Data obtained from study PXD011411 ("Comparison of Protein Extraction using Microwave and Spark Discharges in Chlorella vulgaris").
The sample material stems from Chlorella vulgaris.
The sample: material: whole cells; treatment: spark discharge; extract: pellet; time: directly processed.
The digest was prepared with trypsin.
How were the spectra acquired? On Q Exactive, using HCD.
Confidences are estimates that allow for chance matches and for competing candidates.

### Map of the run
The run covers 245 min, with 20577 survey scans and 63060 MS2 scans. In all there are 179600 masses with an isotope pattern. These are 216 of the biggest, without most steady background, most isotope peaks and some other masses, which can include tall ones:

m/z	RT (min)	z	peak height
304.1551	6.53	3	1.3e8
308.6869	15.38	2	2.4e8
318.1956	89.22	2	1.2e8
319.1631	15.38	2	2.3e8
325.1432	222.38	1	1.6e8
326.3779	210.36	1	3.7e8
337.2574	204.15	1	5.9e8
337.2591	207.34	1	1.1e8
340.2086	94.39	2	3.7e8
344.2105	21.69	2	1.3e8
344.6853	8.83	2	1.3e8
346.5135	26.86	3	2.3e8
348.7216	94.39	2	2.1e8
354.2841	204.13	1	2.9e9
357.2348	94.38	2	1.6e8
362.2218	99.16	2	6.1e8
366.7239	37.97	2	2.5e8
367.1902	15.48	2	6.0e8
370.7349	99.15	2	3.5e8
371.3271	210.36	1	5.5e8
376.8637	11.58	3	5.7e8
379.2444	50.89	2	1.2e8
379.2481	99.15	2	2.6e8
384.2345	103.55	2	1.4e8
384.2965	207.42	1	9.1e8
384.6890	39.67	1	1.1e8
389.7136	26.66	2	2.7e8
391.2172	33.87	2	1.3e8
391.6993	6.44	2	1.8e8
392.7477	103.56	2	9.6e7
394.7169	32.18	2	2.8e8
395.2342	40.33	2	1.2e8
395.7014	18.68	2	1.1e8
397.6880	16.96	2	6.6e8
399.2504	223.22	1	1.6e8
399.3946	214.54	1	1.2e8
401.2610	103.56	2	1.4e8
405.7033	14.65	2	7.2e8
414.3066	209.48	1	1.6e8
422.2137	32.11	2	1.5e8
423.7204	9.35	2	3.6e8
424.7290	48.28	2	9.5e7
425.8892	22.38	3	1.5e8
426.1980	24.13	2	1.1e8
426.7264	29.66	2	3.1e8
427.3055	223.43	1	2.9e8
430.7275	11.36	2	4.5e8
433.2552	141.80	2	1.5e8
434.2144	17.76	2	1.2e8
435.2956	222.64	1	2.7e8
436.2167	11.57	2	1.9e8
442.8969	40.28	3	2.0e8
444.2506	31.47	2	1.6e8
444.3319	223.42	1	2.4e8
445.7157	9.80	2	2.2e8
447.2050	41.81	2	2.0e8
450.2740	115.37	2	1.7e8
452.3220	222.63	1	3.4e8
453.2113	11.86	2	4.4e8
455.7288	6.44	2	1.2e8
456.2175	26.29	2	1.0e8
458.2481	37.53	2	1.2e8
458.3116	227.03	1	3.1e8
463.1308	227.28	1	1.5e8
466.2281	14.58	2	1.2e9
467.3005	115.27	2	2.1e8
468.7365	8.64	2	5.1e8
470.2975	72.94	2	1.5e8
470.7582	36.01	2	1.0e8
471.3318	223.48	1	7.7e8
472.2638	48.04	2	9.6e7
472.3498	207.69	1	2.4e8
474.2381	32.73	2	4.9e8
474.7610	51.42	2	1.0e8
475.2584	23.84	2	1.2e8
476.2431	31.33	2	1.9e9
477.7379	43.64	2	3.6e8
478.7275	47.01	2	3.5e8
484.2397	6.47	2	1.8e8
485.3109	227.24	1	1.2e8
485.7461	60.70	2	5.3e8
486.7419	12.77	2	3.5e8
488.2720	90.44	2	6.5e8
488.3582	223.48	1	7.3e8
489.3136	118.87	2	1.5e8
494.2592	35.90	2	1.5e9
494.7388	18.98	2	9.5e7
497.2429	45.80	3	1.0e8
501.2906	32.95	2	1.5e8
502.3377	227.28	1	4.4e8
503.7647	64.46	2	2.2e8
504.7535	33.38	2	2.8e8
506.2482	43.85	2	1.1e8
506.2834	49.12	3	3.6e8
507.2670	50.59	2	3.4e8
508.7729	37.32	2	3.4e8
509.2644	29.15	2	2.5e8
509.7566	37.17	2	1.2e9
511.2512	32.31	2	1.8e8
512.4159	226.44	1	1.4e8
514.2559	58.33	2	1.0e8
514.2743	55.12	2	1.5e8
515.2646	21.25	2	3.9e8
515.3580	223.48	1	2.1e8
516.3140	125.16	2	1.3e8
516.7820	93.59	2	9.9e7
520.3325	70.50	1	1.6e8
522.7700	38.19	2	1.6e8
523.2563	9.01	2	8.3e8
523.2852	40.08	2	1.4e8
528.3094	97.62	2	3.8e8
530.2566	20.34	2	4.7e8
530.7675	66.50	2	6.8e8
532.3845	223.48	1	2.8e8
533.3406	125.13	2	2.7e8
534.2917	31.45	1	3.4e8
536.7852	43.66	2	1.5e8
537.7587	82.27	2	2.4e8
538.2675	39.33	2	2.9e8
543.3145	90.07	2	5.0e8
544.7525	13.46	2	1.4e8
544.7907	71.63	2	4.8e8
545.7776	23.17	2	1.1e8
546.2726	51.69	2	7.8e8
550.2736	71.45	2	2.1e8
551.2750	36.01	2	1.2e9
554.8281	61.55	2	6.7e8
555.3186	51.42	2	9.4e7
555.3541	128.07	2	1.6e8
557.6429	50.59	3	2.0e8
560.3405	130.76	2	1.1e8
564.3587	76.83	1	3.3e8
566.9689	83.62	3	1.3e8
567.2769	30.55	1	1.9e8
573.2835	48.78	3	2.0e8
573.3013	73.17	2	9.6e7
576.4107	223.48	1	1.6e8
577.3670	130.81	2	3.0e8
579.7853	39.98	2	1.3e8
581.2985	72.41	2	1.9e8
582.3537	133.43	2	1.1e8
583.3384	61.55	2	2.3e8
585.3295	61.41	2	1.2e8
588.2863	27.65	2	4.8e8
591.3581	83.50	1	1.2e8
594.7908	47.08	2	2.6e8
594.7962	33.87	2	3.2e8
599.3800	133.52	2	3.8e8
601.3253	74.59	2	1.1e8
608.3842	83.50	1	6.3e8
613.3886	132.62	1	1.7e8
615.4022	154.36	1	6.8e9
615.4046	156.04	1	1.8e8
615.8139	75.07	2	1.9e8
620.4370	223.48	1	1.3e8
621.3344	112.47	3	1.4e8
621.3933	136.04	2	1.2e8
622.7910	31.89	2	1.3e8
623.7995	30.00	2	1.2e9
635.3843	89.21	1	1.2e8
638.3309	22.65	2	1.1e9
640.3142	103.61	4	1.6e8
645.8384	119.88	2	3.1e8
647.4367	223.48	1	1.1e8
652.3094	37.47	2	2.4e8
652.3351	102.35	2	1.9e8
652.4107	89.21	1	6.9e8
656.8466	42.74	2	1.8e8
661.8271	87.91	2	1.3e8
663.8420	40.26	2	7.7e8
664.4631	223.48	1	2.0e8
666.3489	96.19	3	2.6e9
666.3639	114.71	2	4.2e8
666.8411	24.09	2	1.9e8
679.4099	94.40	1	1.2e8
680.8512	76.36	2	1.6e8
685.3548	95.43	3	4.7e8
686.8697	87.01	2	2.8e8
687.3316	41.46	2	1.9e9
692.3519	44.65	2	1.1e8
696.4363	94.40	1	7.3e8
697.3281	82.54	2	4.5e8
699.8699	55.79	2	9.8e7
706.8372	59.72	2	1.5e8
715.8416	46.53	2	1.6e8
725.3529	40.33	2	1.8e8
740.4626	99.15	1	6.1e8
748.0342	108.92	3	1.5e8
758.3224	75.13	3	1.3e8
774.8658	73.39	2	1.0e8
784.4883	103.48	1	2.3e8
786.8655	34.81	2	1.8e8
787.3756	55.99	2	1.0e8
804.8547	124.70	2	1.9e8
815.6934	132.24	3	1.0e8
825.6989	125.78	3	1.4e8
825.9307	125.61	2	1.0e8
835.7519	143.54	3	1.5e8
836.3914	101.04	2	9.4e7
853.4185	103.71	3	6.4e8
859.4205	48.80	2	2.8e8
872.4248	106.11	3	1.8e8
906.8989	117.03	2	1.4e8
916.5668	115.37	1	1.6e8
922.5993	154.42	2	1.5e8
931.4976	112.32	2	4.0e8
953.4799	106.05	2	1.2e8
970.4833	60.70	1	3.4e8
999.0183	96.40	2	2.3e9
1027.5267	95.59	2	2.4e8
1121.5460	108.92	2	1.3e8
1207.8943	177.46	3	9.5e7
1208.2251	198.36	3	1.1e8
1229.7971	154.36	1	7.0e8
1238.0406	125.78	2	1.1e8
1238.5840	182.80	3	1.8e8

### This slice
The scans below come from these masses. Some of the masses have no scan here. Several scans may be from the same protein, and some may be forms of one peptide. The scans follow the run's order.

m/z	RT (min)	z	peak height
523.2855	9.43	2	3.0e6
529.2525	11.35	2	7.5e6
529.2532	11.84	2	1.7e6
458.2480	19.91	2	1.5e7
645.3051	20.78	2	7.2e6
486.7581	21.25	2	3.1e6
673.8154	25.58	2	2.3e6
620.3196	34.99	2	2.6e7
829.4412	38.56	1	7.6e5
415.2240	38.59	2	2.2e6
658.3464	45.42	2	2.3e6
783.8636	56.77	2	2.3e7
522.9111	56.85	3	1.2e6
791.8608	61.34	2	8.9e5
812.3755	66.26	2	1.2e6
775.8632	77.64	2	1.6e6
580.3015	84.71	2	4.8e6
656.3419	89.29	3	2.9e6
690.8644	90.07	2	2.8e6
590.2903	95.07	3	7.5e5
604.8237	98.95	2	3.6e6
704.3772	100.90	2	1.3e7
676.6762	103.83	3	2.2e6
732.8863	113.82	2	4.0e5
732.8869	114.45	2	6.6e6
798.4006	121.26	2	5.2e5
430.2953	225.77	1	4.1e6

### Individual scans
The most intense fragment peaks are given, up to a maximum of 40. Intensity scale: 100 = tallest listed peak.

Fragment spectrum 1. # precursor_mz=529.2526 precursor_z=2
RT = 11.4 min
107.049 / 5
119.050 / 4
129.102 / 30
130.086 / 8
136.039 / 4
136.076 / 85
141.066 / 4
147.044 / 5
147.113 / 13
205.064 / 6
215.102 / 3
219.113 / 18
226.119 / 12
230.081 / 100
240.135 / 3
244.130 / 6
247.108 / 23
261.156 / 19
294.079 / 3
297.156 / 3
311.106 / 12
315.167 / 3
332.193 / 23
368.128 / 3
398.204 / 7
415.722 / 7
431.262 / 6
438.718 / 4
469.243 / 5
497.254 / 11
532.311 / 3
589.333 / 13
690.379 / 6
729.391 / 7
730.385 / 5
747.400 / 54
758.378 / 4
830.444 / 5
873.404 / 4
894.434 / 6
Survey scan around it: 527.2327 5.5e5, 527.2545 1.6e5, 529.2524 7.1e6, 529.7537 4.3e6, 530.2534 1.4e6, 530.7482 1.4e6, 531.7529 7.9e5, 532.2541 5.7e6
Hits: {"YM[Oxidation]GTGTVANK": 0.99}
From: Uncharacterized protein (D9Q98_005113, A0A9D4TNN9)
Fragment annotation: y1 = 147.113, y2 = 261.156, y3 = 332.193, y4 = 431.262, y5 = 532.311, y6 = 589.333, y7 = 690.379, y8 = 747.400, y9 = 894.434, b2 = 311.106, b3 = 368.128, y1-H2O = 129.102, y1-NH3 = 130.086, y2-NH3 = 244.130, y3-NH3 = 315.167, y8-H2O = 729.391, y9-H2O²⁺ = 438.718, b2-CH4SO = 247.108, p-CH4SO²⁺ = 497.254, internal-M[Oxidation]G = 205.064, Imm-Y = 136.076

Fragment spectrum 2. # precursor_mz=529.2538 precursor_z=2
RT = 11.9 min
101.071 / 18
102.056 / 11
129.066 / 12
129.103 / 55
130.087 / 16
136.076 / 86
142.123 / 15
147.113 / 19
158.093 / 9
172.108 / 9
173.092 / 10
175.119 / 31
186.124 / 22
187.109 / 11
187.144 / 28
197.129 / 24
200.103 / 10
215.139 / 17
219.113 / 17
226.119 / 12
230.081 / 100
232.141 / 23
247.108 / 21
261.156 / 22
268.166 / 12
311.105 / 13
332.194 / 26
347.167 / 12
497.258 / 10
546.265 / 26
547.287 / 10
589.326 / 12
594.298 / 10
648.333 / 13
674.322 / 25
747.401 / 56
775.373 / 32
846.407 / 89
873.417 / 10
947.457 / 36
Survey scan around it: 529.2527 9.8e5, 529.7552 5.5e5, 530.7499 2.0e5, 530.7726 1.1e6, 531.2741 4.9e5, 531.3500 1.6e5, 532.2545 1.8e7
Same precursor as scan 1. Recurring here: that scan's b2, y1, y2, y3, y6 and y8.
Hits: {"YM[Oxidation]GTGTVANK": 0.99}
From: Uncharacterized protein (D9Q98_005113, A0A9D4TNN9)
Fragment annotation: y1 = 147.113, y2 = 261.156, y3 = 332.194, y6 = 589.326, y8 = 747.401, b2 = 311.105, y1-H2O = 129.103, y1-NH3 = 130.087, b2-CH4SO = 247.108, Imm-Y = 136.076

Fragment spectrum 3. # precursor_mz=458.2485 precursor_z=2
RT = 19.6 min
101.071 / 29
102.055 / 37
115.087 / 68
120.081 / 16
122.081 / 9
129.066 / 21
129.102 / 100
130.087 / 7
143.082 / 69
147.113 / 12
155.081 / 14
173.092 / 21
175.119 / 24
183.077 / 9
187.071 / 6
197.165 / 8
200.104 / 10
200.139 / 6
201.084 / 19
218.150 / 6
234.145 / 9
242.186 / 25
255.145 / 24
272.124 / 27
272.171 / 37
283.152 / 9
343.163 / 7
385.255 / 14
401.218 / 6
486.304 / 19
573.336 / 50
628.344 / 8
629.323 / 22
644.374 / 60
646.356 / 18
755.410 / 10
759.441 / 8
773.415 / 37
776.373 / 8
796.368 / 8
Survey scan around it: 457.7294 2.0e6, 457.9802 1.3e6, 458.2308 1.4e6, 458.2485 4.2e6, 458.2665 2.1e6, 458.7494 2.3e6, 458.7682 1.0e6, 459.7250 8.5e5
Hits: {"AAEASTLPR": 0.99}
From: Uncharacterized protein (D9Q98_005113, A0A9D4TNN9)
Fragment annotation: y1 = 175.119, y2 = 272.171, y3 = 385.255, y4 = 486.304, y5 = 573.336, y6 = 644.374, y7 = 773.415, b2 = 143.082, b3 = 272.124, b4 = 343.163, y2-NH3 = 255.145, y7-H2O = 755.410, a2 = 115.087, Imm-E = 102.055

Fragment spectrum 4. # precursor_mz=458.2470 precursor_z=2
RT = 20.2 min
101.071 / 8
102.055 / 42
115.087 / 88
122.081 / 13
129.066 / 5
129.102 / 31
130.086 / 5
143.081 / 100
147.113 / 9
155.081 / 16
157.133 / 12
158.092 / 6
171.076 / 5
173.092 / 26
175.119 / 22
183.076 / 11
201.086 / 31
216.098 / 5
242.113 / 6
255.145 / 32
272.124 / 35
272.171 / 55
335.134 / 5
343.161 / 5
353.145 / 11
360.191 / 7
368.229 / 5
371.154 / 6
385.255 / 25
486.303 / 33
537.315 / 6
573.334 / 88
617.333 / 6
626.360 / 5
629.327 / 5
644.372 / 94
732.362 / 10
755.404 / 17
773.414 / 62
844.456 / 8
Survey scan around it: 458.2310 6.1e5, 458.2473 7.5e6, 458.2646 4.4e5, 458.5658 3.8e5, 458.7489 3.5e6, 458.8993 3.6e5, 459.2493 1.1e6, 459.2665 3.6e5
The same precursor as scan 3. Recurring here: scan 3's b4, y1, y2, y3, y4, y5, y6 and y7.
Hits: {"AAEASTLPR": 0.99}
From: Uncharacterized protein (D9Q98_005113, A0A9D4TNN9)
Fragment annotation: y1 = 175.119, y2 = 272.171, y3 = 385.255, y4 = 486.303, y5 = 573.334, y6 = 644.372, y7 = 773.414, y8 = 844.456, b2 = 143.081, b3 = 272.124, b4 = 343.161, y1-NH3 = 158.092, y2-NH3 = 255.145, y3-NH3 = 368.229, y6-H2O = 626.360, y7-H2O = 755.404, a2 = 115.087, internal-AE-CO = 173.092, internal-AE-H2O = 183.076, internal-AE = 201.086, Imm-E = 102.055

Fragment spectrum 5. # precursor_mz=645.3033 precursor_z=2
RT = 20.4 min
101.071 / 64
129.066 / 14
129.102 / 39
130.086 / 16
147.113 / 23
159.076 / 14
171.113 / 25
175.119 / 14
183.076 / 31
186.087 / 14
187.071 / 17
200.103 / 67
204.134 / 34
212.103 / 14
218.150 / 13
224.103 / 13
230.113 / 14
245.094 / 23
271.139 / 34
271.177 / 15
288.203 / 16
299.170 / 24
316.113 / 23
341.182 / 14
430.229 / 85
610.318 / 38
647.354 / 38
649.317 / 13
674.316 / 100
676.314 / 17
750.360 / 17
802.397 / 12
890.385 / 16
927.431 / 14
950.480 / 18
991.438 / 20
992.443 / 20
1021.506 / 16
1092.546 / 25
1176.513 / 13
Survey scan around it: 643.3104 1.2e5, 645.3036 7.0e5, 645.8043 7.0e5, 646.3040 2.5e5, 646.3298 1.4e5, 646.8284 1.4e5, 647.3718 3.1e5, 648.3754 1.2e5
Hits: {"IGQTTDPM[Oxidation]PEGK": 0.99}
From: Uncharacterized protein (D9Q98_005113, A0A9D4TNN9)
Fragment annotation: y1 = 147.113, y2 = 204.134, y4 = 430.229, y6 = 674.316, y8 = 890.385, y9 = 991.438, y11 = 1176.513, b2 = 171.113, b3 = 299.170, y1-H2O = 129.102, y1-NH3 = 130.086, y6-CH4SO = 610.318, a3 = 271.177, Imm-Q = 101.071, y9 13C = 992.443

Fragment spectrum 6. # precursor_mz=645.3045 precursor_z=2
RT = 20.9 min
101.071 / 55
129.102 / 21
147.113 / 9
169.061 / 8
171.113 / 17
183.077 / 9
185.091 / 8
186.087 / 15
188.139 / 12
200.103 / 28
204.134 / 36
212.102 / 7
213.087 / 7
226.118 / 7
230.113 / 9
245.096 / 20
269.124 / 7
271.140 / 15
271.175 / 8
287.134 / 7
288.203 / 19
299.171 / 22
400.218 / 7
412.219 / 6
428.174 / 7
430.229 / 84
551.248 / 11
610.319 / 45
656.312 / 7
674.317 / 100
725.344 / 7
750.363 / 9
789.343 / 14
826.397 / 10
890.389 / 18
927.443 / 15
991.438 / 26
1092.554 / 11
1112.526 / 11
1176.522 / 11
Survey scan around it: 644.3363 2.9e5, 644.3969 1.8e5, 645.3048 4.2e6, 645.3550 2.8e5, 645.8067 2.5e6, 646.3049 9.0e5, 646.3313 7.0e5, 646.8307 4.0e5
Same precursor as scan 5. Recurring here: scan 5's b3, y1, y2, y4, y6, y8, y9 and y11.
Hits: {"IGQTTDPM[Oxidation]PEGK": 0.99}
From: Uncharacterized protein (D9Q98_005113, A0A9D4TNN9)
Fragment annotation: y1 = 147.113, y2 = 204.134, y4 = 430.229, y6 = 674.317, y7 = 789.343, y8 = 890.389, y9 = 991.438, y11 = 1176.522, b2 = 171.113, b3 = 299.171, b4 = 400.218, y1-H2O = 129.102, y4-H2O = 412.219, y6-CH4SO = 610.319, y6-H2O = 656.312, y7-CH4SO = 725.344, y8-CH4SO = 826.397, y9-CH4SO = 927.443, y10-H2O²⁺ = 551.248, y11-CH4SO = 1112.526, a3 = 271.175, internal-DP-CO = 185.091, internal-GQ = 186.087, internal-QT-H2O = 212.102, internal-DP = 213.087, internal-QT = 230.113, internal-PM[Oxidation] = 245.096, internal-GQT-H2O = 269.124, internal-GQT = 287.134, Imm-Q = 101.071

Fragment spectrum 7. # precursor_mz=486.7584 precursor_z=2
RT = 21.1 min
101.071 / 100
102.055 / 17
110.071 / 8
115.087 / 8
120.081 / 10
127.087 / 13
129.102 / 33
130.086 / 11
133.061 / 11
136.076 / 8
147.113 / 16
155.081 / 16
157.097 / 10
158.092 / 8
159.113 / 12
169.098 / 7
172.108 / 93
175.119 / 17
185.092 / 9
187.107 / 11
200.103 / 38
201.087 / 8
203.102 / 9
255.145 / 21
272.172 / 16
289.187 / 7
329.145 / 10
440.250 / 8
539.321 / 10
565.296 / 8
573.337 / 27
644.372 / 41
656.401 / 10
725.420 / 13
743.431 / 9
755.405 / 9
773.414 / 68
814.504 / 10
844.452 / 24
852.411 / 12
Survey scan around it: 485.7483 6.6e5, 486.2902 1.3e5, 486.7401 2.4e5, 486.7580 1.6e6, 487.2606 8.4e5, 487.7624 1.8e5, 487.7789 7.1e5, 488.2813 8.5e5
Compared with scan 3, the neutral mass is about 57.02 Da heavier. Recurring here: scan 3's y1, y2, y5, y6 and y7. Shifted by that mass: that scan's b2 to 200.103, b3 to 329.145.
Hits: {"[Carbamidomethyl]-AAEASTLPR": 0.80}
From: Uncharacterized protein (D9Q98_005113, A0A9D4TNN9), if the peptide is right
Fragment annotation: y1 = 175.119, y2 = 272.172, y5 = 573.337, y6 = 644.372, y7 = 773.414, y8 = 844.452, b2 = 200.103, b3 = 329.145, y1-NH3 = 158.092, y2-NH3 = 255.145, y7-H2O = 755.405, a1 = 101.071, a2 = 172.108, internal-AE = 201.087, Imm-E = 102.055

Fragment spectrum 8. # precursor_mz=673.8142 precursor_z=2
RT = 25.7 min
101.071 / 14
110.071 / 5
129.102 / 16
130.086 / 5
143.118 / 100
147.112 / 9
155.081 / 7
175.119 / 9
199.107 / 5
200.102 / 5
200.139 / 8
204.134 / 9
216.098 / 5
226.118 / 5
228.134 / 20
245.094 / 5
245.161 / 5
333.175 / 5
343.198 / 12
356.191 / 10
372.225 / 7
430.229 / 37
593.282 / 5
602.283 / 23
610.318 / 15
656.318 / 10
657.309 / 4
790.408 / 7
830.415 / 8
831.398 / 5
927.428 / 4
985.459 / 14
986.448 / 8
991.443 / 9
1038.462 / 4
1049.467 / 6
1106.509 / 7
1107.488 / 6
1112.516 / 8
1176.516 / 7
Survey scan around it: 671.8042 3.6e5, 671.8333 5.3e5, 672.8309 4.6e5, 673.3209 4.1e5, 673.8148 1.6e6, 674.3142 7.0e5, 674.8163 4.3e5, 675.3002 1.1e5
Compared with scan 6, the neutral mass is about 57.02 Da heavier. Recurring here: scan 6's y1, y2, y4, y9 and y11. Moved by the same mass: that scan's b2 to 228.134, b3 to 356.191.
Hits: {"[Carbamidomethyl]-IGQTTDPM[Oxidation]PEGK": 0.85}
From: Uncharacterized protein (D9Q98_005113, A0A9D4TNN9)
Fragment annotation: y1 = 147.112, y2 = 204.134, y3 = 333.175, y4 = 430.229, y9 = 991.443, y11 = 1176.516, b2 = 228.134, b3 = 356.191, y1-H2O = 129.102, y1-NH3 = 130.086, y6-CH4SO = 610.318, y11-CH4SO = 1112.516, a1 = 143.118, a2 = 200.139, internal-PM[Oxidation] = 245.094, Imm-Q = 101.071

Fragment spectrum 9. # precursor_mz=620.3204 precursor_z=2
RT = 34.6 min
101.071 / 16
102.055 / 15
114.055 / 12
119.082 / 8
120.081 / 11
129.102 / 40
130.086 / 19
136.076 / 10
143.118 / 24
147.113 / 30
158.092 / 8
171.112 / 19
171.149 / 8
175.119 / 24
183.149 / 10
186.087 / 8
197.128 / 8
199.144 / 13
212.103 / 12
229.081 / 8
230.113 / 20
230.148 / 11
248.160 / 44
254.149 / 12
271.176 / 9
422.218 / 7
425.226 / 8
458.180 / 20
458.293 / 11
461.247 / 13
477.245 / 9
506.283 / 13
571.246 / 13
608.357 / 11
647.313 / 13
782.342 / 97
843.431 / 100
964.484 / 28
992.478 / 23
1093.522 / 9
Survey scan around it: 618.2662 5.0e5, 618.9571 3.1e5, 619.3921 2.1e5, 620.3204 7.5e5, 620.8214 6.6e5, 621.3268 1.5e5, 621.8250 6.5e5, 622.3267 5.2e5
Hits: {"[Acetyl]-ADEGRPNPITK": 0.99}
From: Uncharacterized protein (D9Q98_005113, A0A9D4TNN9)
Fragment annotation: y1 = 147.113, y2 = 248.160, y4 = 458.293, y9²⁺ = 506.283, b1 = 114.055, b2 = 229.081, b5 = 571.246, b7 = 782.342, b9 = 992.478, b10 = 1093.522, y1-H2O = 129.102, y1-NH3 = 130.086, y2-H2O = 230.148, a9 = 964.484, internal-GRPN = 425.226, Imm-E = 102.055

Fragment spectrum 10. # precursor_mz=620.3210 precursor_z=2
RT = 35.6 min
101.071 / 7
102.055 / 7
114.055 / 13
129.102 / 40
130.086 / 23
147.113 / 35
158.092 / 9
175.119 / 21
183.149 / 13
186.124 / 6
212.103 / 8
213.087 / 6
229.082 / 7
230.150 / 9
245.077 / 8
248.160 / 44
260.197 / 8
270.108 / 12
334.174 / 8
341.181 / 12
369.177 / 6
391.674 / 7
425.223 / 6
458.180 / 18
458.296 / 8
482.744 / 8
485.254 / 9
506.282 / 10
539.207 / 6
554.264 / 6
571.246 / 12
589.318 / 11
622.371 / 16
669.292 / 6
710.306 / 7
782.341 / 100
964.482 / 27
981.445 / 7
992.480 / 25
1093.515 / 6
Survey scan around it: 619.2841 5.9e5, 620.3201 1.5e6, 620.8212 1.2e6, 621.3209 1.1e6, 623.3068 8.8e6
Same precursor as scan 9. The peaks in common include scan 9's b5, b7, b9, b10, y1, y2, y4 and y9²⁺.
Hits: {"[Acetyl]-ADEGRPNPITK": 0.99}
From: Uncharacterized protein (D9Q98_005113, A0A9D4TNN9)
Fragment annotation: y1 = 147.113, y2 = 248.160, y4 = 458.296, y9²⁺ = 506.282, b1 = 114.055, b2 = 229.082, b5 = 571.246, b7 = 782.341, b7²⁺ = 391.674, b9 = 992.480, b10 = 1093.515, y1-H2O = 129.102, y1-NH3 = 130.086, y2-H2O = 230.150, a9 = 964.482, internal-PN = 212.103, internal-DE = 245.077, internal-GRPN = 425.223, Imm-E = 102.055

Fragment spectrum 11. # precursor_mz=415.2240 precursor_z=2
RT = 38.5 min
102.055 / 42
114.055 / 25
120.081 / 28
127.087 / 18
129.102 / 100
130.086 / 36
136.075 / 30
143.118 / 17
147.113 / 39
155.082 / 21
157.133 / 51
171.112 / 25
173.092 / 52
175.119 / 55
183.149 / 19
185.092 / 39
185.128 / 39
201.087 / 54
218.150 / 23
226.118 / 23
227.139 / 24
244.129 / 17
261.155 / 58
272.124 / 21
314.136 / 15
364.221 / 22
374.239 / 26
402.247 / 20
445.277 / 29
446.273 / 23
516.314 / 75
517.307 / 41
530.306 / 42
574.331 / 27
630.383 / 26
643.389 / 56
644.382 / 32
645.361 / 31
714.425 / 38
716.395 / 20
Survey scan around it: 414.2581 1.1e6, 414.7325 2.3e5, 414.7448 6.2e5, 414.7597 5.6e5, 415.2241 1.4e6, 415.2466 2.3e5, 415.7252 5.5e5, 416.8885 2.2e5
Hits: {"[Acetyl]-AAEAALNK": 0.99}
From: RRM domain-containing protein (D9Q98_006850, A0A9D4YUP1)
Fragment annotation: y1 = 147.113, y2 = 261.155, y3 = 374.239, y4 = 445.277, y5 = 516.314, y6 = 645.361, y7 = 716.395, b1 = 114.055, b2 = 185.092, b3 = 314.136, y1-H2O = 129.102, y1-NH3 = 130.086, y2-NH3 = 244.129, internal-AEA = 272.124, Imm-E = 102.055

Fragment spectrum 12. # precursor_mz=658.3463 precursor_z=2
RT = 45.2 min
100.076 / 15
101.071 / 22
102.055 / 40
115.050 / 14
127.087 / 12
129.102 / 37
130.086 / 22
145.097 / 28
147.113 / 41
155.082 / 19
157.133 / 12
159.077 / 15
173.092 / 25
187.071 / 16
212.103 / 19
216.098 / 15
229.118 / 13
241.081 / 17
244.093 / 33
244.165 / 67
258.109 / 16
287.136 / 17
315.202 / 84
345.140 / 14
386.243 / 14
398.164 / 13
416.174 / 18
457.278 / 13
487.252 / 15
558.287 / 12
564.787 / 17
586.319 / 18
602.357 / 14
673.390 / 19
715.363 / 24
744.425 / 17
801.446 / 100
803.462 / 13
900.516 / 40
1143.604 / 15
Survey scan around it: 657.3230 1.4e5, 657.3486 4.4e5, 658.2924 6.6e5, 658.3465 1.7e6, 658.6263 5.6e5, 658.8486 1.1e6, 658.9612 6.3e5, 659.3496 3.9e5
Hits: {"ATGGEVGAASSLAPK": 0.99}
From: 60S ribosomal protein L12 (D9Q98_008574, A0A9D4YUC8)
Fragment annotation: y1 = 147.113, y2 = 244.165, y3 = 315.202, y6 = 602.357, y7 = 673.390, y8 = 744.425, y9 = 801.446, y10 = 900.516, y13 = 1143.604, b2 = 173.092, b4 = 287.136, b5 = 416.174, y1-H2O = 129.102, y1-NH3 = 130.086, b2-H2O = 155.082, b3-H2O = 212.103, b5-H2O = 398.164, a2 = 145.097, internal-GG = 115.050, internal-TG = 159.077, internal-GE = 187.071, internal-TGG = 216.098, internal-EV = 229.118, internal-GGE = 244.093, internal-TGGE = 345.140, Imm-E = 102.055

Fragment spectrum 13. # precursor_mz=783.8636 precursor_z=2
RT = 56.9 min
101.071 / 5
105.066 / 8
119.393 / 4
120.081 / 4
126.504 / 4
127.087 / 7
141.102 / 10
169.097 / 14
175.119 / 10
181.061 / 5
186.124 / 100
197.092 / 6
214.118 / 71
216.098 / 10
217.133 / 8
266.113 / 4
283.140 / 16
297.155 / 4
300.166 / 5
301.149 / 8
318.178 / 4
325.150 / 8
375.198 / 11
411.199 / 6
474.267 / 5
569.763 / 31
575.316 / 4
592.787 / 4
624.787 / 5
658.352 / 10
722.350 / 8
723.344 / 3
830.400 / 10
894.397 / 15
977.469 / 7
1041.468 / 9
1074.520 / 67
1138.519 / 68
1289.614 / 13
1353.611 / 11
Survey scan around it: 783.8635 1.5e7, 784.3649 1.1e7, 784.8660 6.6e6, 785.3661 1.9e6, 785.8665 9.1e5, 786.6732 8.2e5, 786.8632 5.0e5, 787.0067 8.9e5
Hits: {"NVSQPFGDM[Oxidation]TVAER": 0.99}
From: Uncharacterized protein (D9Q98_005113, A0A9D4TNN9)
Fragment annotation: y1 = 175.119, y3 = 375.198, y4 = 474.267, y5 = 575.316, y6 = 722.350, y8 = 894.397, y9 = 1041.468, y10 = 1138.519, y10²⁺ = 569.763, y12 = 1353.611, b2 = 214.118, b3 = 301.149, y6-CH4SO = 658.352, y8-CH4SO = 830.400, y9-CH4SO = 977.469, y10-CH4SO = 1074.520, y11-H2O²⁺ = 624.787, y12-CH4SO = 1289.614, b2-NH3 = 197.092, b3-H2O = 283.140, b4-H2O = 411.199, a2 = 186.124, internal-SQ = 216.098, Imm-Q = 101.071, Imm-F = 120.081

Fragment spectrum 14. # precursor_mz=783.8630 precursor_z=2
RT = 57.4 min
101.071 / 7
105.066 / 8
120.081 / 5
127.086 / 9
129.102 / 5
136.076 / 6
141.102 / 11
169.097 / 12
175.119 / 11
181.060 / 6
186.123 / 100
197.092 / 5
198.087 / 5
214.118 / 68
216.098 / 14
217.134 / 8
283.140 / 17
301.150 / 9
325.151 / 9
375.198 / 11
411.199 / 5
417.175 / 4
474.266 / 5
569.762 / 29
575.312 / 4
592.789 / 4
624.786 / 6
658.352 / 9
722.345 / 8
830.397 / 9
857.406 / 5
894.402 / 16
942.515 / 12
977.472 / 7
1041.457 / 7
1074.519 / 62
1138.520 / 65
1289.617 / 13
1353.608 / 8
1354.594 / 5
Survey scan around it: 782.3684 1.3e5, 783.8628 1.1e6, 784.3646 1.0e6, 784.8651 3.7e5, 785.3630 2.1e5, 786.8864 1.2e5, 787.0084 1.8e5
The same precursor as scan 13. Shared peaks include scan 13's y4, y5, y6, y8, y9, y10, y10²⁺ and y12.
Hits: {"NVSQPFGDM[Oxidation]TVAER": 0.99}
From: Uncharacterized protein (D9Q98_005113, A0A9D4TNN9)
Fragment annotation: y1 = 175.119, y3 = 375.198, y4 = 474.266, y5 = 575.312, y6 = 722.345, y8 = 894.402, y9 = 1041.457, y10 = 1138.520, y10²⁺ = 569.762, y12 = 1353.608, b2 = 214.118, b3 = 301.150, y6-CH4SO = 658.352, y8-CH4SO = 830.397, y9-CH4SO = 977.472, y10-CH4SO = 1074.519, y11-H2O²⁺ = 624.786, y12-CH4SO = 1289.617, b2-NH3 = 197.092, b3-H2O = 283.140, b4-H2O = 411.199, a2 = 186.123, internal-SQ-H2O = 198.087, internal-SQ = 216.098, internal-PFGD = 417.175, Imm-Q = 101.071, Imm-F = 120.081

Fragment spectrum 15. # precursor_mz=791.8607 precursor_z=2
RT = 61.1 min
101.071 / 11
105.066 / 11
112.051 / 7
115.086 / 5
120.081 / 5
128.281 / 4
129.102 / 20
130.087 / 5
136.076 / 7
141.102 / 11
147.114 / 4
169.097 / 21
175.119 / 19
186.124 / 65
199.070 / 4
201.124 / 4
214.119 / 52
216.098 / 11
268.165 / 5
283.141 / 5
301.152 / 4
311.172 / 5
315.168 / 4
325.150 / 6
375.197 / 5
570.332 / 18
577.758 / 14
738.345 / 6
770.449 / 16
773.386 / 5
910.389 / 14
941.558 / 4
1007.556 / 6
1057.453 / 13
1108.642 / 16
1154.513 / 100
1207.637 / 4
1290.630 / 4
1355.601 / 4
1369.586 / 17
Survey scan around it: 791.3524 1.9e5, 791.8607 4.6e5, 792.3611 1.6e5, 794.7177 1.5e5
Against scan 13, this peptide measures about 15.99 Da heavier. Shared peaks include scan 13's b2, b3, y1 and y3. Moved by the same mass, divided by the ion's charge: scan 13's y6 to 738.345, y8 to 910.389, y9 to 1057.453, y10 to 1154.513, y10²⁺ to 577.758.
Hits: {"NVSQPFGDM[Dioxidation]TVAER": 0.85}
From: Uncharacterized protein (D9Q98_005113, A0A9D4TNN9)
Fragment annotation: y1 = 175.119, y3 = 375.197, y6 = 738.345, y8 = 910.389, y9 = 1057.453, y10 = 1154.513, y10²⁺ = 577.758, y12 = 1369.586, b2 = 214.119, b3 = 301.152, b3-H2O = 283.141, a2 = 186.124, internal-TV = 201.124, internal-SQ = 216.098, internal-VSQ = 315.168, Imm-Q = 101.071, Imm-F = 120.081

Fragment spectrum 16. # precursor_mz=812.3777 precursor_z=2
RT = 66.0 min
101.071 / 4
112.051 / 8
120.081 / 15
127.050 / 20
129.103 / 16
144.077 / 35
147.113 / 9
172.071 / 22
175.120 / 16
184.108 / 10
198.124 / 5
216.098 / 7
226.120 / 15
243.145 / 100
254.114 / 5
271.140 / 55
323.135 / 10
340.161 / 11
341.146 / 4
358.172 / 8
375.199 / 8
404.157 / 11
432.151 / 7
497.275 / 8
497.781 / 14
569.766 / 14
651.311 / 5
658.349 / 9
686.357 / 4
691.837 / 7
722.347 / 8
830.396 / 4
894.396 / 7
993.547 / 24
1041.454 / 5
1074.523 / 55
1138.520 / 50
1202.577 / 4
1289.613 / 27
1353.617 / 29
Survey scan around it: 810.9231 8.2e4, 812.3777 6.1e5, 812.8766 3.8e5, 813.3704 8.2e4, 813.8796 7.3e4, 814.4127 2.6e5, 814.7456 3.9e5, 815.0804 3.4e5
Against scan 13, the neutral mass is about 57.03 Da heavier. Shared peaks include scan 13's y1, y3, y6, y8, y9, y10, y10²⁺ and y12. Shifted by that mass: scan 13's b2 to 271.140, b3 to 358.172.
Hits: {"[Carbamidomethyl]-NVSQPFGDM[Oxidation]TVAER": 0.80}
From: Uncharacterized protein (D9Q98_005113, A0A9D4TNN9), if the peptide is right
Fragment annotation: y1 = 175.120, y3 = 375.199, y6 = 722.347, y8 = 894.396, y9 = 1041.454, y10 = 1138.520, y10²⁺ = 569.766, y12 = 1353.617, b1 = 172.071, b2 = 271.140, b3 = 358.172, y6-CH4SO = 658.349, y8-CH4SO = 830.396, y10-CH4SO = 1074.523, y11-CH4SO = 1202.577, y12-CH4SO = 1289.613, b2-NH3 = 254.114, b3-H2O = 340.161, b3-NH3 = 341.146, a1 = 144.077, a2 = 243.145, internal-QP-CO = 198.124, internal-SQ = 216.098, internal-QP = 226.120, Imm-Q = 101.071, Imm-F = 120.081

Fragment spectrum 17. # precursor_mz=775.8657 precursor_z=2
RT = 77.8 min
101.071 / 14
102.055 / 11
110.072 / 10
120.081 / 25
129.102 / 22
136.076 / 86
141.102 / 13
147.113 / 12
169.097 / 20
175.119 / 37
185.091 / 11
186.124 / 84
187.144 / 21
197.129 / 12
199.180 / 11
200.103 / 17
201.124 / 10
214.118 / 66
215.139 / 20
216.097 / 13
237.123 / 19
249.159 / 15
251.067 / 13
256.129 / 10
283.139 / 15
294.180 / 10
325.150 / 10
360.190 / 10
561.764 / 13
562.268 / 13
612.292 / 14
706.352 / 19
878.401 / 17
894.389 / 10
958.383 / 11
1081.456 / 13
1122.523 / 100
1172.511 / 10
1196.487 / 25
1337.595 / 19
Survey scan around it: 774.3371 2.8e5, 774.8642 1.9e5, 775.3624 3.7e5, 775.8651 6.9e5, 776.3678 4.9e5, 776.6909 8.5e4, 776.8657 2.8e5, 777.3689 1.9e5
Compared with scan 14, this peptide measures about 15.99 Da lighter. Recurring here: that scan's b2 and y1. Moved by the same mass, divided by the ion's charge: that scan's y6 to 706.352, y8 to 878.401, y10 to 1122.523, y10²⁺ to 561.764.
Hits: {"NVSQPFGDMTVAER": 0.90}
From: Uncharacterized protein (D9Q98_005113, A0A9D4TNN9)
Fragment annotation: y1 = 175.119, y6 = 706.352, y8 = 878.401, y10 = 1122.523, y10²⁺ = 561.764, b2 = 214.118, b3-H2O = 283.139, a2 = 186.124, internal-TV = 201.124, internal-SQ = 216.097, Imm-Q = 101.071, Imm-E = 102.055, Imm-F = 120.081, y10²⁺ 13C = 562.268

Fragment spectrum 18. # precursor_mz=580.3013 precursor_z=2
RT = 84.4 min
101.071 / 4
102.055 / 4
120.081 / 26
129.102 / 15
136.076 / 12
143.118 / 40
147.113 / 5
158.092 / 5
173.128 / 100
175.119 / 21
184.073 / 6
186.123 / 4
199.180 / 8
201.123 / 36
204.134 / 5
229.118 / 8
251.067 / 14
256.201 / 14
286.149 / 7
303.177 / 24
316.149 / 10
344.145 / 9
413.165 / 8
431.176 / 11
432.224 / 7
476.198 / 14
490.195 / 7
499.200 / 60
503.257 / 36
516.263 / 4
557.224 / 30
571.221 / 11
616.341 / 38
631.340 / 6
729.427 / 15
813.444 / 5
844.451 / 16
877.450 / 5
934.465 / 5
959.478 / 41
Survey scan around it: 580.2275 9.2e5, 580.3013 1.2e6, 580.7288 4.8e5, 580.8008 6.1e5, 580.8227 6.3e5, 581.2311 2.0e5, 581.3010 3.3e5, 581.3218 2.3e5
Hits: {"SLDDLIAEQR": 0.99}
From: RRM domain-containing protein (D9Q98_006850, A0A9D4YUP1)
Fragment annotation: y1 = 175.119, y2 = 303.177, y3 = 432.224, y4 = 503.257, y5 = 616.341, y6 = 729.427, y7 = 844.451, y8 = 959.478, b2 = 201.123, b3 = 316.149, b4 = 431.176, y1-NH3 = 158.092, y2-NH3 = 286.149, b4-H2O = 413.165, a2 = 173.128, internal-LD = 229.118, internal-LDD = 344.145, Imm-Q = 101.071, Imm-E = 102.055

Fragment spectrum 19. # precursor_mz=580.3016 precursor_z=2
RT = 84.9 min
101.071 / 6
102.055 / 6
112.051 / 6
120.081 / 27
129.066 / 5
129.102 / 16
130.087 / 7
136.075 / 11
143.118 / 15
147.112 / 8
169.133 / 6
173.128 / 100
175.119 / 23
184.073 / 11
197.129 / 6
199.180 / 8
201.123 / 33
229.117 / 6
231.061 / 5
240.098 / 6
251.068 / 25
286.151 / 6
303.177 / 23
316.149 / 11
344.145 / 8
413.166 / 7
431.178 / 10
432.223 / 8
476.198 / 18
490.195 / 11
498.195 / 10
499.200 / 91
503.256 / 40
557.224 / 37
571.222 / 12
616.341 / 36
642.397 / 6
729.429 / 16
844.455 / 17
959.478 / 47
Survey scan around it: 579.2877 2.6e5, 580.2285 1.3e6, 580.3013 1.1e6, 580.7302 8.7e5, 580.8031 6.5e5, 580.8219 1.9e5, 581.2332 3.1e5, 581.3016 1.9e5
Same precursor as scan 18. Shared peaks include that scan's y1, y2, y3, y4, y5, y6, y7 and y8.
Hits: {"SLDDLIAEQR": 0.99}
From: RRM domain-containing protein (D9Q98_006850, A0A9D4YUP1)
Fragment annotation: y1 = 175.119, y2 = 303.177, y3 = 432.223, y4 = 503.256, y5 = 616.341, y6 = 729.429, y7 = 844.455, y8 = 959.478, b2 = 201.123, b3 = 316.149, b4 = 431.178, y2-NH3 = 286.151, b4-H2O = 413.166, a2 = 173.128, internal-LD = 229.117, internal-DD = 231.061, internal-LDD = 344.145, Imm-Q = 101.071, Imm-E = 102.055

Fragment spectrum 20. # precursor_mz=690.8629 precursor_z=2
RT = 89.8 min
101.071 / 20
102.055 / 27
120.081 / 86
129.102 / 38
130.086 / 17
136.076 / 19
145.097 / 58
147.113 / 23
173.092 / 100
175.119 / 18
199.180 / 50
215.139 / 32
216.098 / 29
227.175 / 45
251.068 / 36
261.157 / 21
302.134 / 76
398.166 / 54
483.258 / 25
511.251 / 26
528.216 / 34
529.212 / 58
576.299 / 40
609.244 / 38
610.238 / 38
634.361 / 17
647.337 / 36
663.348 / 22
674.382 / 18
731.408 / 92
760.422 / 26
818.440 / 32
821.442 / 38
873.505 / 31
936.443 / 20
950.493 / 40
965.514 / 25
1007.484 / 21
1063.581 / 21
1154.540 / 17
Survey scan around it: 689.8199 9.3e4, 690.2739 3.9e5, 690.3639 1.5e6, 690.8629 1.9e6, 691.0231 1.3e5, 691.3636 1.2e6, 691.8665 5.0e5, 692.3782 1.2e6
Hits: {"LLFADSAGPSFQK": 0.95}
From: Succinate dehydrogenase [ubiquinone] cytochrome b small subunit (D9Q98_010350, A0A9D4TK03)
Fragment annotation: y1 = 147.113, y6 = 663.348, y9 = 936.443, y10 = 1007.484, y11 = 1154.540, b2 = 227.175, b6 = 647.337, y1-H2O = 129.102, y1-NH3 = 130.086, a2 = 199.180, internal-SAG = 216.098, Imm-Q = 101.071, Imm-F = 120.081
Further peaks fit a co-eluting peptide: TAEIFSPPYLNK, 2+, precursor 690.36. Ions: b2 = 173.092, y2 = 261.157, b3 = 302.134, y6 = 731.408, y7 = 818.440, y8 = 965.514

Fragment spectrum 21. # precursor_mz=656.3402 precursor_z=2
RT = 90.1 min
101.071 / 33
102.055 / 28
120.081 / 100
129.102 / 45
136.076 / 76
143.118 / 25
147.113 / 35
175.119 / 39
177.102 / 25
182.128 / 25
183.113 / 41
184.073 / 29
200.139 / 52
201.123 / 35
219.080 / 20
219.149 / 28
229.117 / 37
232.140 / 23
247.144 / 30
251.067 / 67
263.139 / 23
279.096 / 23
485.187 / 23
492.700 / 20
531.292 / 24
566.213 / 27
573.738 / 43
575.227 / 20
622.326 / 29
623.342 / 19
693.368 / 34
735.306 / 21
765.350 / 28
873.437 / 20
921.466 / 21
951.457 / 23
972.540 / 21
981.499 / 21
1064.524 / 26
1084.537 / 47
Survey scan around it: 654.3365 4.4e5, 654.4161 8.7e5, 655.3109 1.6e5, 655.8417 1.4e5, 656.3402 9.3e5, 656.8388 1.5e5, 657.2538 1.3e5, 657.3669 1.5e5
Hits: {"FVLSVAYSPDGR via the M+1 peak": 0.50, "QVYDLAGTFAAR": 0.20}
From: Uncharacterized protein (D9Q98_009020, A0A9D4TH32), if the peptide is right
Fragment annotation for the leading candidate: y1 = 175.119, y2 = 232.140, y7 = 765.350, y9 = 951.457, y10 = 1064.524, b2 = 247.144, a2 = 219.149, Imm-F = 120.081, Imm-Y = 136.076

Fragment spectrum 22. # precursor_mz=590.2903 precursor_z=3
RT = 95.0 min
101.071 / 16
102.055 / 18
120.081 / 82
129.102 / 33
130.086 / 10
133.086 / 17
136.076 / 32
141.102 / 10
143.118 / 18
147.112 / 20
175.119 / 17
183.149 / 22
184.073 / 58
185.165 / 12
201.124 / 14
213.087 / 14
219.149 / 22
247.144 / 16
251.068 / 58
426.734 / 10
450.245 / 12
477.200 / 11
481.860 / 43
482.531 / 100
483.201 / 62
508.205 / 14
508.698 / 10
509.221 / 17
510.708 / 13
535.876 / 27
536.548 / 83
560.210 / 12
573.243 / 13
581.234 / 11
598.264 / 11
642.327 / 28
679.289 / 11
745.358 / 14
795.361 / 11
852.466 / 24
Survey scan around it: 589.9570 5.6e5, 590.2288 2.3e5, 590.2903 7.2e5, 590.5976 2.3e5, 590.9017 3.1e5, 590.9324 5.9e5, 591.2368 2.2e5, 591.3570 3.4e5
Hits: {"VFVGGLSPDTTEDQFR via the M+1 peak": 0.75}
From: RRM domain-containing protein (D9Q98_002132, A0A9D4TVP9), if the peptide is right
Fragment annotation: y1 = 175.119, y3 = 450.245, y6 = 795.361, y10²⁺ = 598.264, b2 = 247.144, a2 = 219.149, Imm-Q = 101.071, Imm-E = 102.055, Imm-F = 120.081

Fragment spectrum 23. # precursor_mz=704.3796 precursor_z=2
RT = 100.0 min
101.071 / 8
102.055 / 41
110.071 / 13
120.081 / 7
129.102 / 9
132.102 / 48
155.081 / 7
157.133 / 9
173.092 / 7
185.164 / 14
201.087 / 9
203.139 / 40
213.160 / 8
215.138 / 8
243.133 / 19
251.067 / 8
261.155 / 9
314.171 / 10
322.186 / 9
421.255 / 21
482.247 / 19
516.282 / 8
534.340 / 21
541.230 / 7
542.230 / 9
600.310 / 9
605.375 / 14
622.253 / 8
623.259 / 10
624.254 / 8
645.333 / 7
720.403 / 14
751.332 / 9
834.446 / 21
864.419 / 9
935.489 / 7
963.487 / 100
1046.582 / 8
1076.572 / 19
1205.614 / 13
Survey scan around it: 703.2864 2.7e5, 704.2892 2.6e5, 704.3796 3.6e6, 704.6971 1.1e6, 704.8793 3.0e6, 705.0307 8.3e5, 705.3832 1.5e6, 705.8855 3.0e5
Hits: {"VIAHLADNELEAL": 0.99}
From: Ferredoxin thioredoxin reductase alpha chain domain-containing protein (D9Q98_006055, A0A9D4TX09)
Fragment annotation: y1 = 132.102, y2 = 203.139, b2 = 213.160, b4 = 421.255, b5 = 534.340, b6 = 605.375, b7 = 720.403, b8 = 834.446, b9 = 963.487, b9²⁺ = 482.247, b10 = 1076.572, b11 = 1205.614, y3-H2O = 314.171, a2 = 185.164, a9 = 935.489, internal-EA-CO = 173.092, internal-EA = 201.087, internal-EL-CO = 215.138, internal-EL = 243.133, internal-IAH = 322.186, Imm-E = 102.055, Imm-H = 110.071

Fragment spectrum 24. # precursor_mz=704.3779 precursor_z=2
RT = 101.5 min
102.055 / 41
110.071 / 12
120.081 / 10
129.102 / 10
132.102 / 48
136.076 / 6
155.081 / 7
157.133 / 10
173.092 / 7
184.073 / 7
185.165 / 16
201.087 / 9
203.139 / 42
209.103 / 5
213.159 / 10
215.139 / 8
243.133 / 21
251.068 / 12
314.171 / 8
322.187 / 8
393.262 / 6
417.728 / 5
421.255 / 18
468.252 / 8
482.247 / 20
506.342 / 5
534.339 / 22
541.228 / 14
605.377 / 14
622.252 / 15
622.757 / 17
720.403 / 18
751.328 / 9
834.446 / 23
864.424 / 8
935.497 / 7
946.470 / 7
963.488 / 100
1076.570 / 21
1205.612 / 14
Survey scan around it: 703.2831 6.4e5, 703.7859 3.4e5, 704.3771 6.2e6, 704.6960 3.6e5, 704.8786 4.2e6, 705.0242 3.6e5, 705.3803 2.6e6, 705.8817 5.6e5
The same precursor as scan 23, but 2 min later. Shared peaks include scan 23's b7, b8, b9, b9²⁺, b10, b11, y1 and y2.
Hits: {"VIAHLADNELEAL": 0.99}
From: Ferredoxin thioredoxin reductase alpha chain domain-containing protein (D9Q98_006055, A0A9D4TX09)
Fragment annotation: y1 = 132.102, y2 = 203.139, b2 = 213.159, b4 = 421.255, b5 = 534.339, b6 = 605.377, b7 = 720.403, b8 = 834.446, b8²⁺ = 417.728, b9 = 963.488, b9²⁺ = 482.247, b10 = 1076.570, b11 = 1205.612, y3-H2O = 314.171, b9-NH3 = 946.470, a2 = 185.165, a4 = 393.262, a5 = 506.342, a9 = 935.497, internal-EA-CO = 173.092, internal-EA = 201.087, internal-AH = 209.103, internal-EL-CO = 215.139, internal-EL = 243.133, internal-IAH = 322.187, Imm-E = 102.055, Imm-H = 110.071

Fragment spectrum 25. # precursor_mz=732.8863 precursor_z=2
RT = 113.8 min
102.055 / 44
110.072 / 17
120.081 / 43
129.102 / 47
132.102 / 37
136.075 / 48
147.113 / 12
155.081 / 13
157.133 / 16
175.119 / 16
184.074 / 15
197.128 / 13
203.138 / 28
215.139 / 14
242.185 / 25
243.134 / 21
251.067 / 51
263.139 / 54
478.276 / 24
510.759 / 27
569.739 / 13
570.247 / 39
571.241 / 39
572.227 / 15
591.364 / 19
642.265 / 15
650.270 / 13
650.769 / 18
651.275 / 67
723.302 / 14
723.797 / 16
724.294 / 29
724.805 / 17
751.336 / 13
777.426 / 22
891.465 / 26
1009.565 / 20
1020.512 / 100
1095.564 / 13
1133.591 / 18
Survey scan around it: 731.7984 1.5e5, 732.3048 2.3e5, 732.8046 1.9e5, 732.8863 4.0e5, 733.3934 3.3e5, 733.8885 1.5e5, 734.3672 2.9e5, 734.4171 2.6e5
Hits: {"VIAH[Carbamidomethyl]LADNELEAL": 0.45, "[Carbamidomethyl]-VIAHLADNELEAL": 0.20}
From: Ferredoxin thioredoxin reductase alpha chain domain-containing protein (D9Q98_006055, A0A9D4TX09), if the peptide is right
Fragment annotation for the leading candidate: y1 = 132.102, y2 = 203.138, b4 = 478.276, b5 = 591.364, b7 = 777.426, b8 = 891.465, b9 = 1020.512, b9²⁺ = 510.759, b10 = 1133.591, Imm-E = 102.055, Imm-H = 110.072

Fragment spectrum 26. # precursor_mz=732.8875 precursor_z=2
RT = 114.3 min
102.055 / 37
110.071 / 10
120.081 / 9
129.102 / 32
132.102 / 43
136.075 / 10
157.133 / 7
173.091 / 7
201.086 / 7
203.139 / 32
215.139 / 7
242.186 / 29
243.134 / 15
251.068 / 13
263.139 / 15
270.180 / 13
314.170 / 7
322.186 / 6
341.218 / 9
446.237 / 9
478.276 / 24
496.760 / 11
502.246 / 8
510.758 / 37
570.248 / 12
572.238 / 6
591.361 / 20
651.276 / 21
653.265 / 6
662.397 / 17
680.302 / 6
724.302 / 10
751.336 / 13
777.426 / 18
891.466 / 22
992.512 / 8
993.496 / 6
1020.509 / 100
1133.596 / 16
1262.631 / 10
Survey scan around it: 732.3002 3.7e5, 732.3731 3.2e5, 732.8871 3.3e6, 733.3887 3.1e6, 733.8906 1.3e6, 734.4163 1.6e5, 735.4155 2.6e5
Relative to scan 23, the neutral mass is about 57.02 Da heavier. The peaks in common include scan 23's y1 and y2. Shifted by that mass: scan 23's b2 to 270.180, b4 to 478.276, b5 to 591.361, b6 to 662.397, b7 to 777.426.
Hits: {"[Carbamidomethyl]-VIAHLADNELEAL": 0.65}
From: Ferredoxin thioredoxin reductase alpha chain domain-containing protein (D9Q98_006055, A0A9D4TX09), if the peptide is right
Fragment annotation: y1 = 132.102, y2 = 203.139, b2 = 270.180, b3 = 341.218, b4 = 478.276, b5 = 591.361, b6 = 662.397, b7 = 777.426, b8 = 891.466, b8²⁺ = 446.237, b9 = 1020.509, b9²⁺ = 510.758, b10 = 1133.596, b11 = 1262.631, y3-H2O = 314.170, b9-NH3²⁺ = 502.246, a1 = 129.102, a2 = 242.186, a9 = 992.512, internal-EA-CO = 173.091, internal-EA = 201.086, internal-EL-CO = 215.139, internal-EL = 243.134, internal-IAH = 322.186, Imm-E = 102.055, Imm-H = 110.071

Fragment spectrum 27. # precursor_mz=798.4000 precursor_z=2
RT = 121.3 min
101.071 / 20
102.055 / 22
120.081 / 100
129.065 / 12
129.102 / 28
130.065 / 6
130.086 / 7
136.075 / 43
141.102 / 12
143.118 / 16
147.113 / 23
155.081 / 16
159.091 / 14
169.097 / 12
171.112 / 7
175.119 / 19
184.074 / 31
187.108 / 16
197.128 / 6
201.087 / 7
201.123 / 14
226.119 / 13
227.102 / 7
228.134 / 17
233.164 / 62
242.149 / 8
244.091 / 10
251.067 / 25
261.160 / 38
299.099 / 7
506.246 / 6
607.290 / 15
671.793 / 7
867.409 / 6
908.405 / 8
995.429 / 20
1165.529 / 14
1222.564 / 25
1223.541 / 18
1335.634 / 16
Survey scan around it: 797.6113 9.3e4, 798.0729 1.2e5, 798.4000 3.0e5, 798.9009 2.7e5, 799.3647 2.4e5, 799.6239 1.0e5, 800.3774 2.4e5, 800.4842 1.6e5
Hits: {"LFLGGLSWDTTEEK": 0.99}
From: RRM domain-containing protein (D9Q98_002132, A0A9D4TVP9)
Fragment annotation: y1 = 147.113, y4 = 506.246, y5 = 607.290, y7 = 908.405, y8 = 995.429, y10 = 1165.529, y11 = 1222.564, y12 = 1335.634, b2 = 261.160, y1-H2O = 129.102, y1-NH3 = 130.086, a2 = 233.164, internal-LG-CO = 143.118, internal-LG = 171.112, internal-LS = 201.123, internal-LGG = 228.134, Imm-E = 102.055, Imm-F = 120.081, Imm-W = 159.091

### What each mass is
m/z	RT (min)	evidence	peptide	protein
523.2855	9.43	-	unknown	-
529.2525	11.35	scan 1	YM[Oxidation]GTGTVANK	Uncharacterized protein (A0A9D4TNN9)
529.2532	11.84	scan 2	YM[Oxidation]GTGTVANK	Uncharacterized protein (A0A9D4TNN9)
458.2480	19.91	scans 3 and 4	AAEASTLPR	Uncharacterized protein (A0A9D4TNN9)
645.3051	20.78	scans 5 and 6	IGQTTDPM[Oxidation]PEGK	Uncharacterized protein (A0A9D4TNN9)
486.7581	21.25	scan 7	[Carbamidomethyl]-AAEASTLPR (uncertain)	Uncharacterized protein (A0A9D4TNN9), if the peptide is right
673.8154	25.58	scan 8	[Carbamidomethyl]-IGQTTDPM[Oxidation]PEGK	Uncharacterized protein (A0A9D4TNN9)
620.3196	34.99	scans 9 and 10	[Acetyl]-ADEGRPNPITK	Uncharacterized protein (A0A9D4TNN9)
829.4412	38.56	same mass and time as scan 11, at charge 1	[Acetyl]-AAEAALNK	RRM domain-containing protein (A0A9D4YUP1)
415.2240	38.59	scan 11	[Acetyl]-AAEAALNK	RRM domain-containing protein (A0A9D4YUP1)
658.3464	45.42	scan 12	ATGGEVGAASSLAPK	60S ribosomal protein L12 (A0A9D4YUC8)
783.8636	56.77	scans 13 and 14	NVSQPFGDM[Oxidation]TVAER	Uncharacterized protein (A0A9D4TNN9)
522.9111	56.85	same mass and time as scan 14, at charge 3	NVSQPFGDM[Oxidation]TVAER	Uncharacterized protein (A0A9D4TNN9)
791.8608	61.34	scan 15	NVSQPFGDM[Dioxidation]TVAER	Uncharacterized protein (A0A9D4TNN9)
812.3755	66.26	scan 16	[Carbamidomethyl]-NVSQPFGDM[Oxidation]TVAER (uncertain)	Uncharacterized protein (A0A9D4TNN9), if the peptide is right
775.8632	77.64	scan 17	NVSQPFGDMTVAER	Uncharacterized protein (A0A9D4TNN9)
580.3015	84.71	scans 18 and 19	SLDDLIAEQR	RRM domain-containing protein (A0A9D4YUP1)
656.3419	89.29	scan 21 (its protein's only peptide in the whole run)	FVLSVAYSPDGR via the M+1 peak (uncertain)	Uncharacterized protein (A0A9D4TH32), if the peptide is right (rests on one peptide)
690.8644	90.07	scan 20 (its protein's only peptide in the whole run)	LLFADSAGPSFQK	Succinate dehydrogenase [ubiquinone] cytochrome b small subunit (A0A9D4TK03) (rests on one peptide)
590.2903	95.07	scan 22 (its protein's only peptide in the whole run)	VFVGGLSPDTTEDQFR via the M+1 peak (uncertain)	RRM domain-containing protein (A0A9D4TVP9), if the peptide is right (rests on one peptide)
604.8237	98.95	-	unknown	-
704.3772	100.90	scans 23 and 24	VIAHLADNELEAL	Ferredoxin thioredoxin reductase alpha chain domain-containing protein (A0A9D4TX09)
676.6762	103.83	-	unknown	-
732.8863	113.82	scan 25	VIAH[Carbamidomethyl]LADNELEAL (only a guess)	Ferredoxin thioredoxin reductase alpha chain domain-containing protein (A0A9D4TX09), if the peptide is right
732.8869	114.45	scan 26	[Carbamidomethyl]-VIAHLADNELEAL (uncertain)	Ferredoxin thioredoxin reductase alpha chain domain-containing protein (A0A9D4TX09), if the peptide is right
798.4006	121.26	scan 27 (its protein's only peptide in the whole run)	LFLGGLSWDTTEEK	RRM domain-containing protein (A0A9D4TVP9) (rests on one peptide)
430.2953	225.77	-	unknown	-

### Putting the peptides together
- Scans 1, 2, 3, 4, 5, 6, 8, 9, 10, 13, 14, 15 and 17: 5 peptides of Uncharacterized protein (D9Q98_005113, A0A9D4TNN9). These scans cover residues 2-21, 27-38, 60-73 and 101-110 of its 122 residues. Scans 7 and 16 may belong here too.
- Scans 11, 18 and 19: 2 peptides of RRM domain-containing protein (D9Q98_006850, A0A9D4YUP1). These scans cover residues 2-19 of its 282 residues.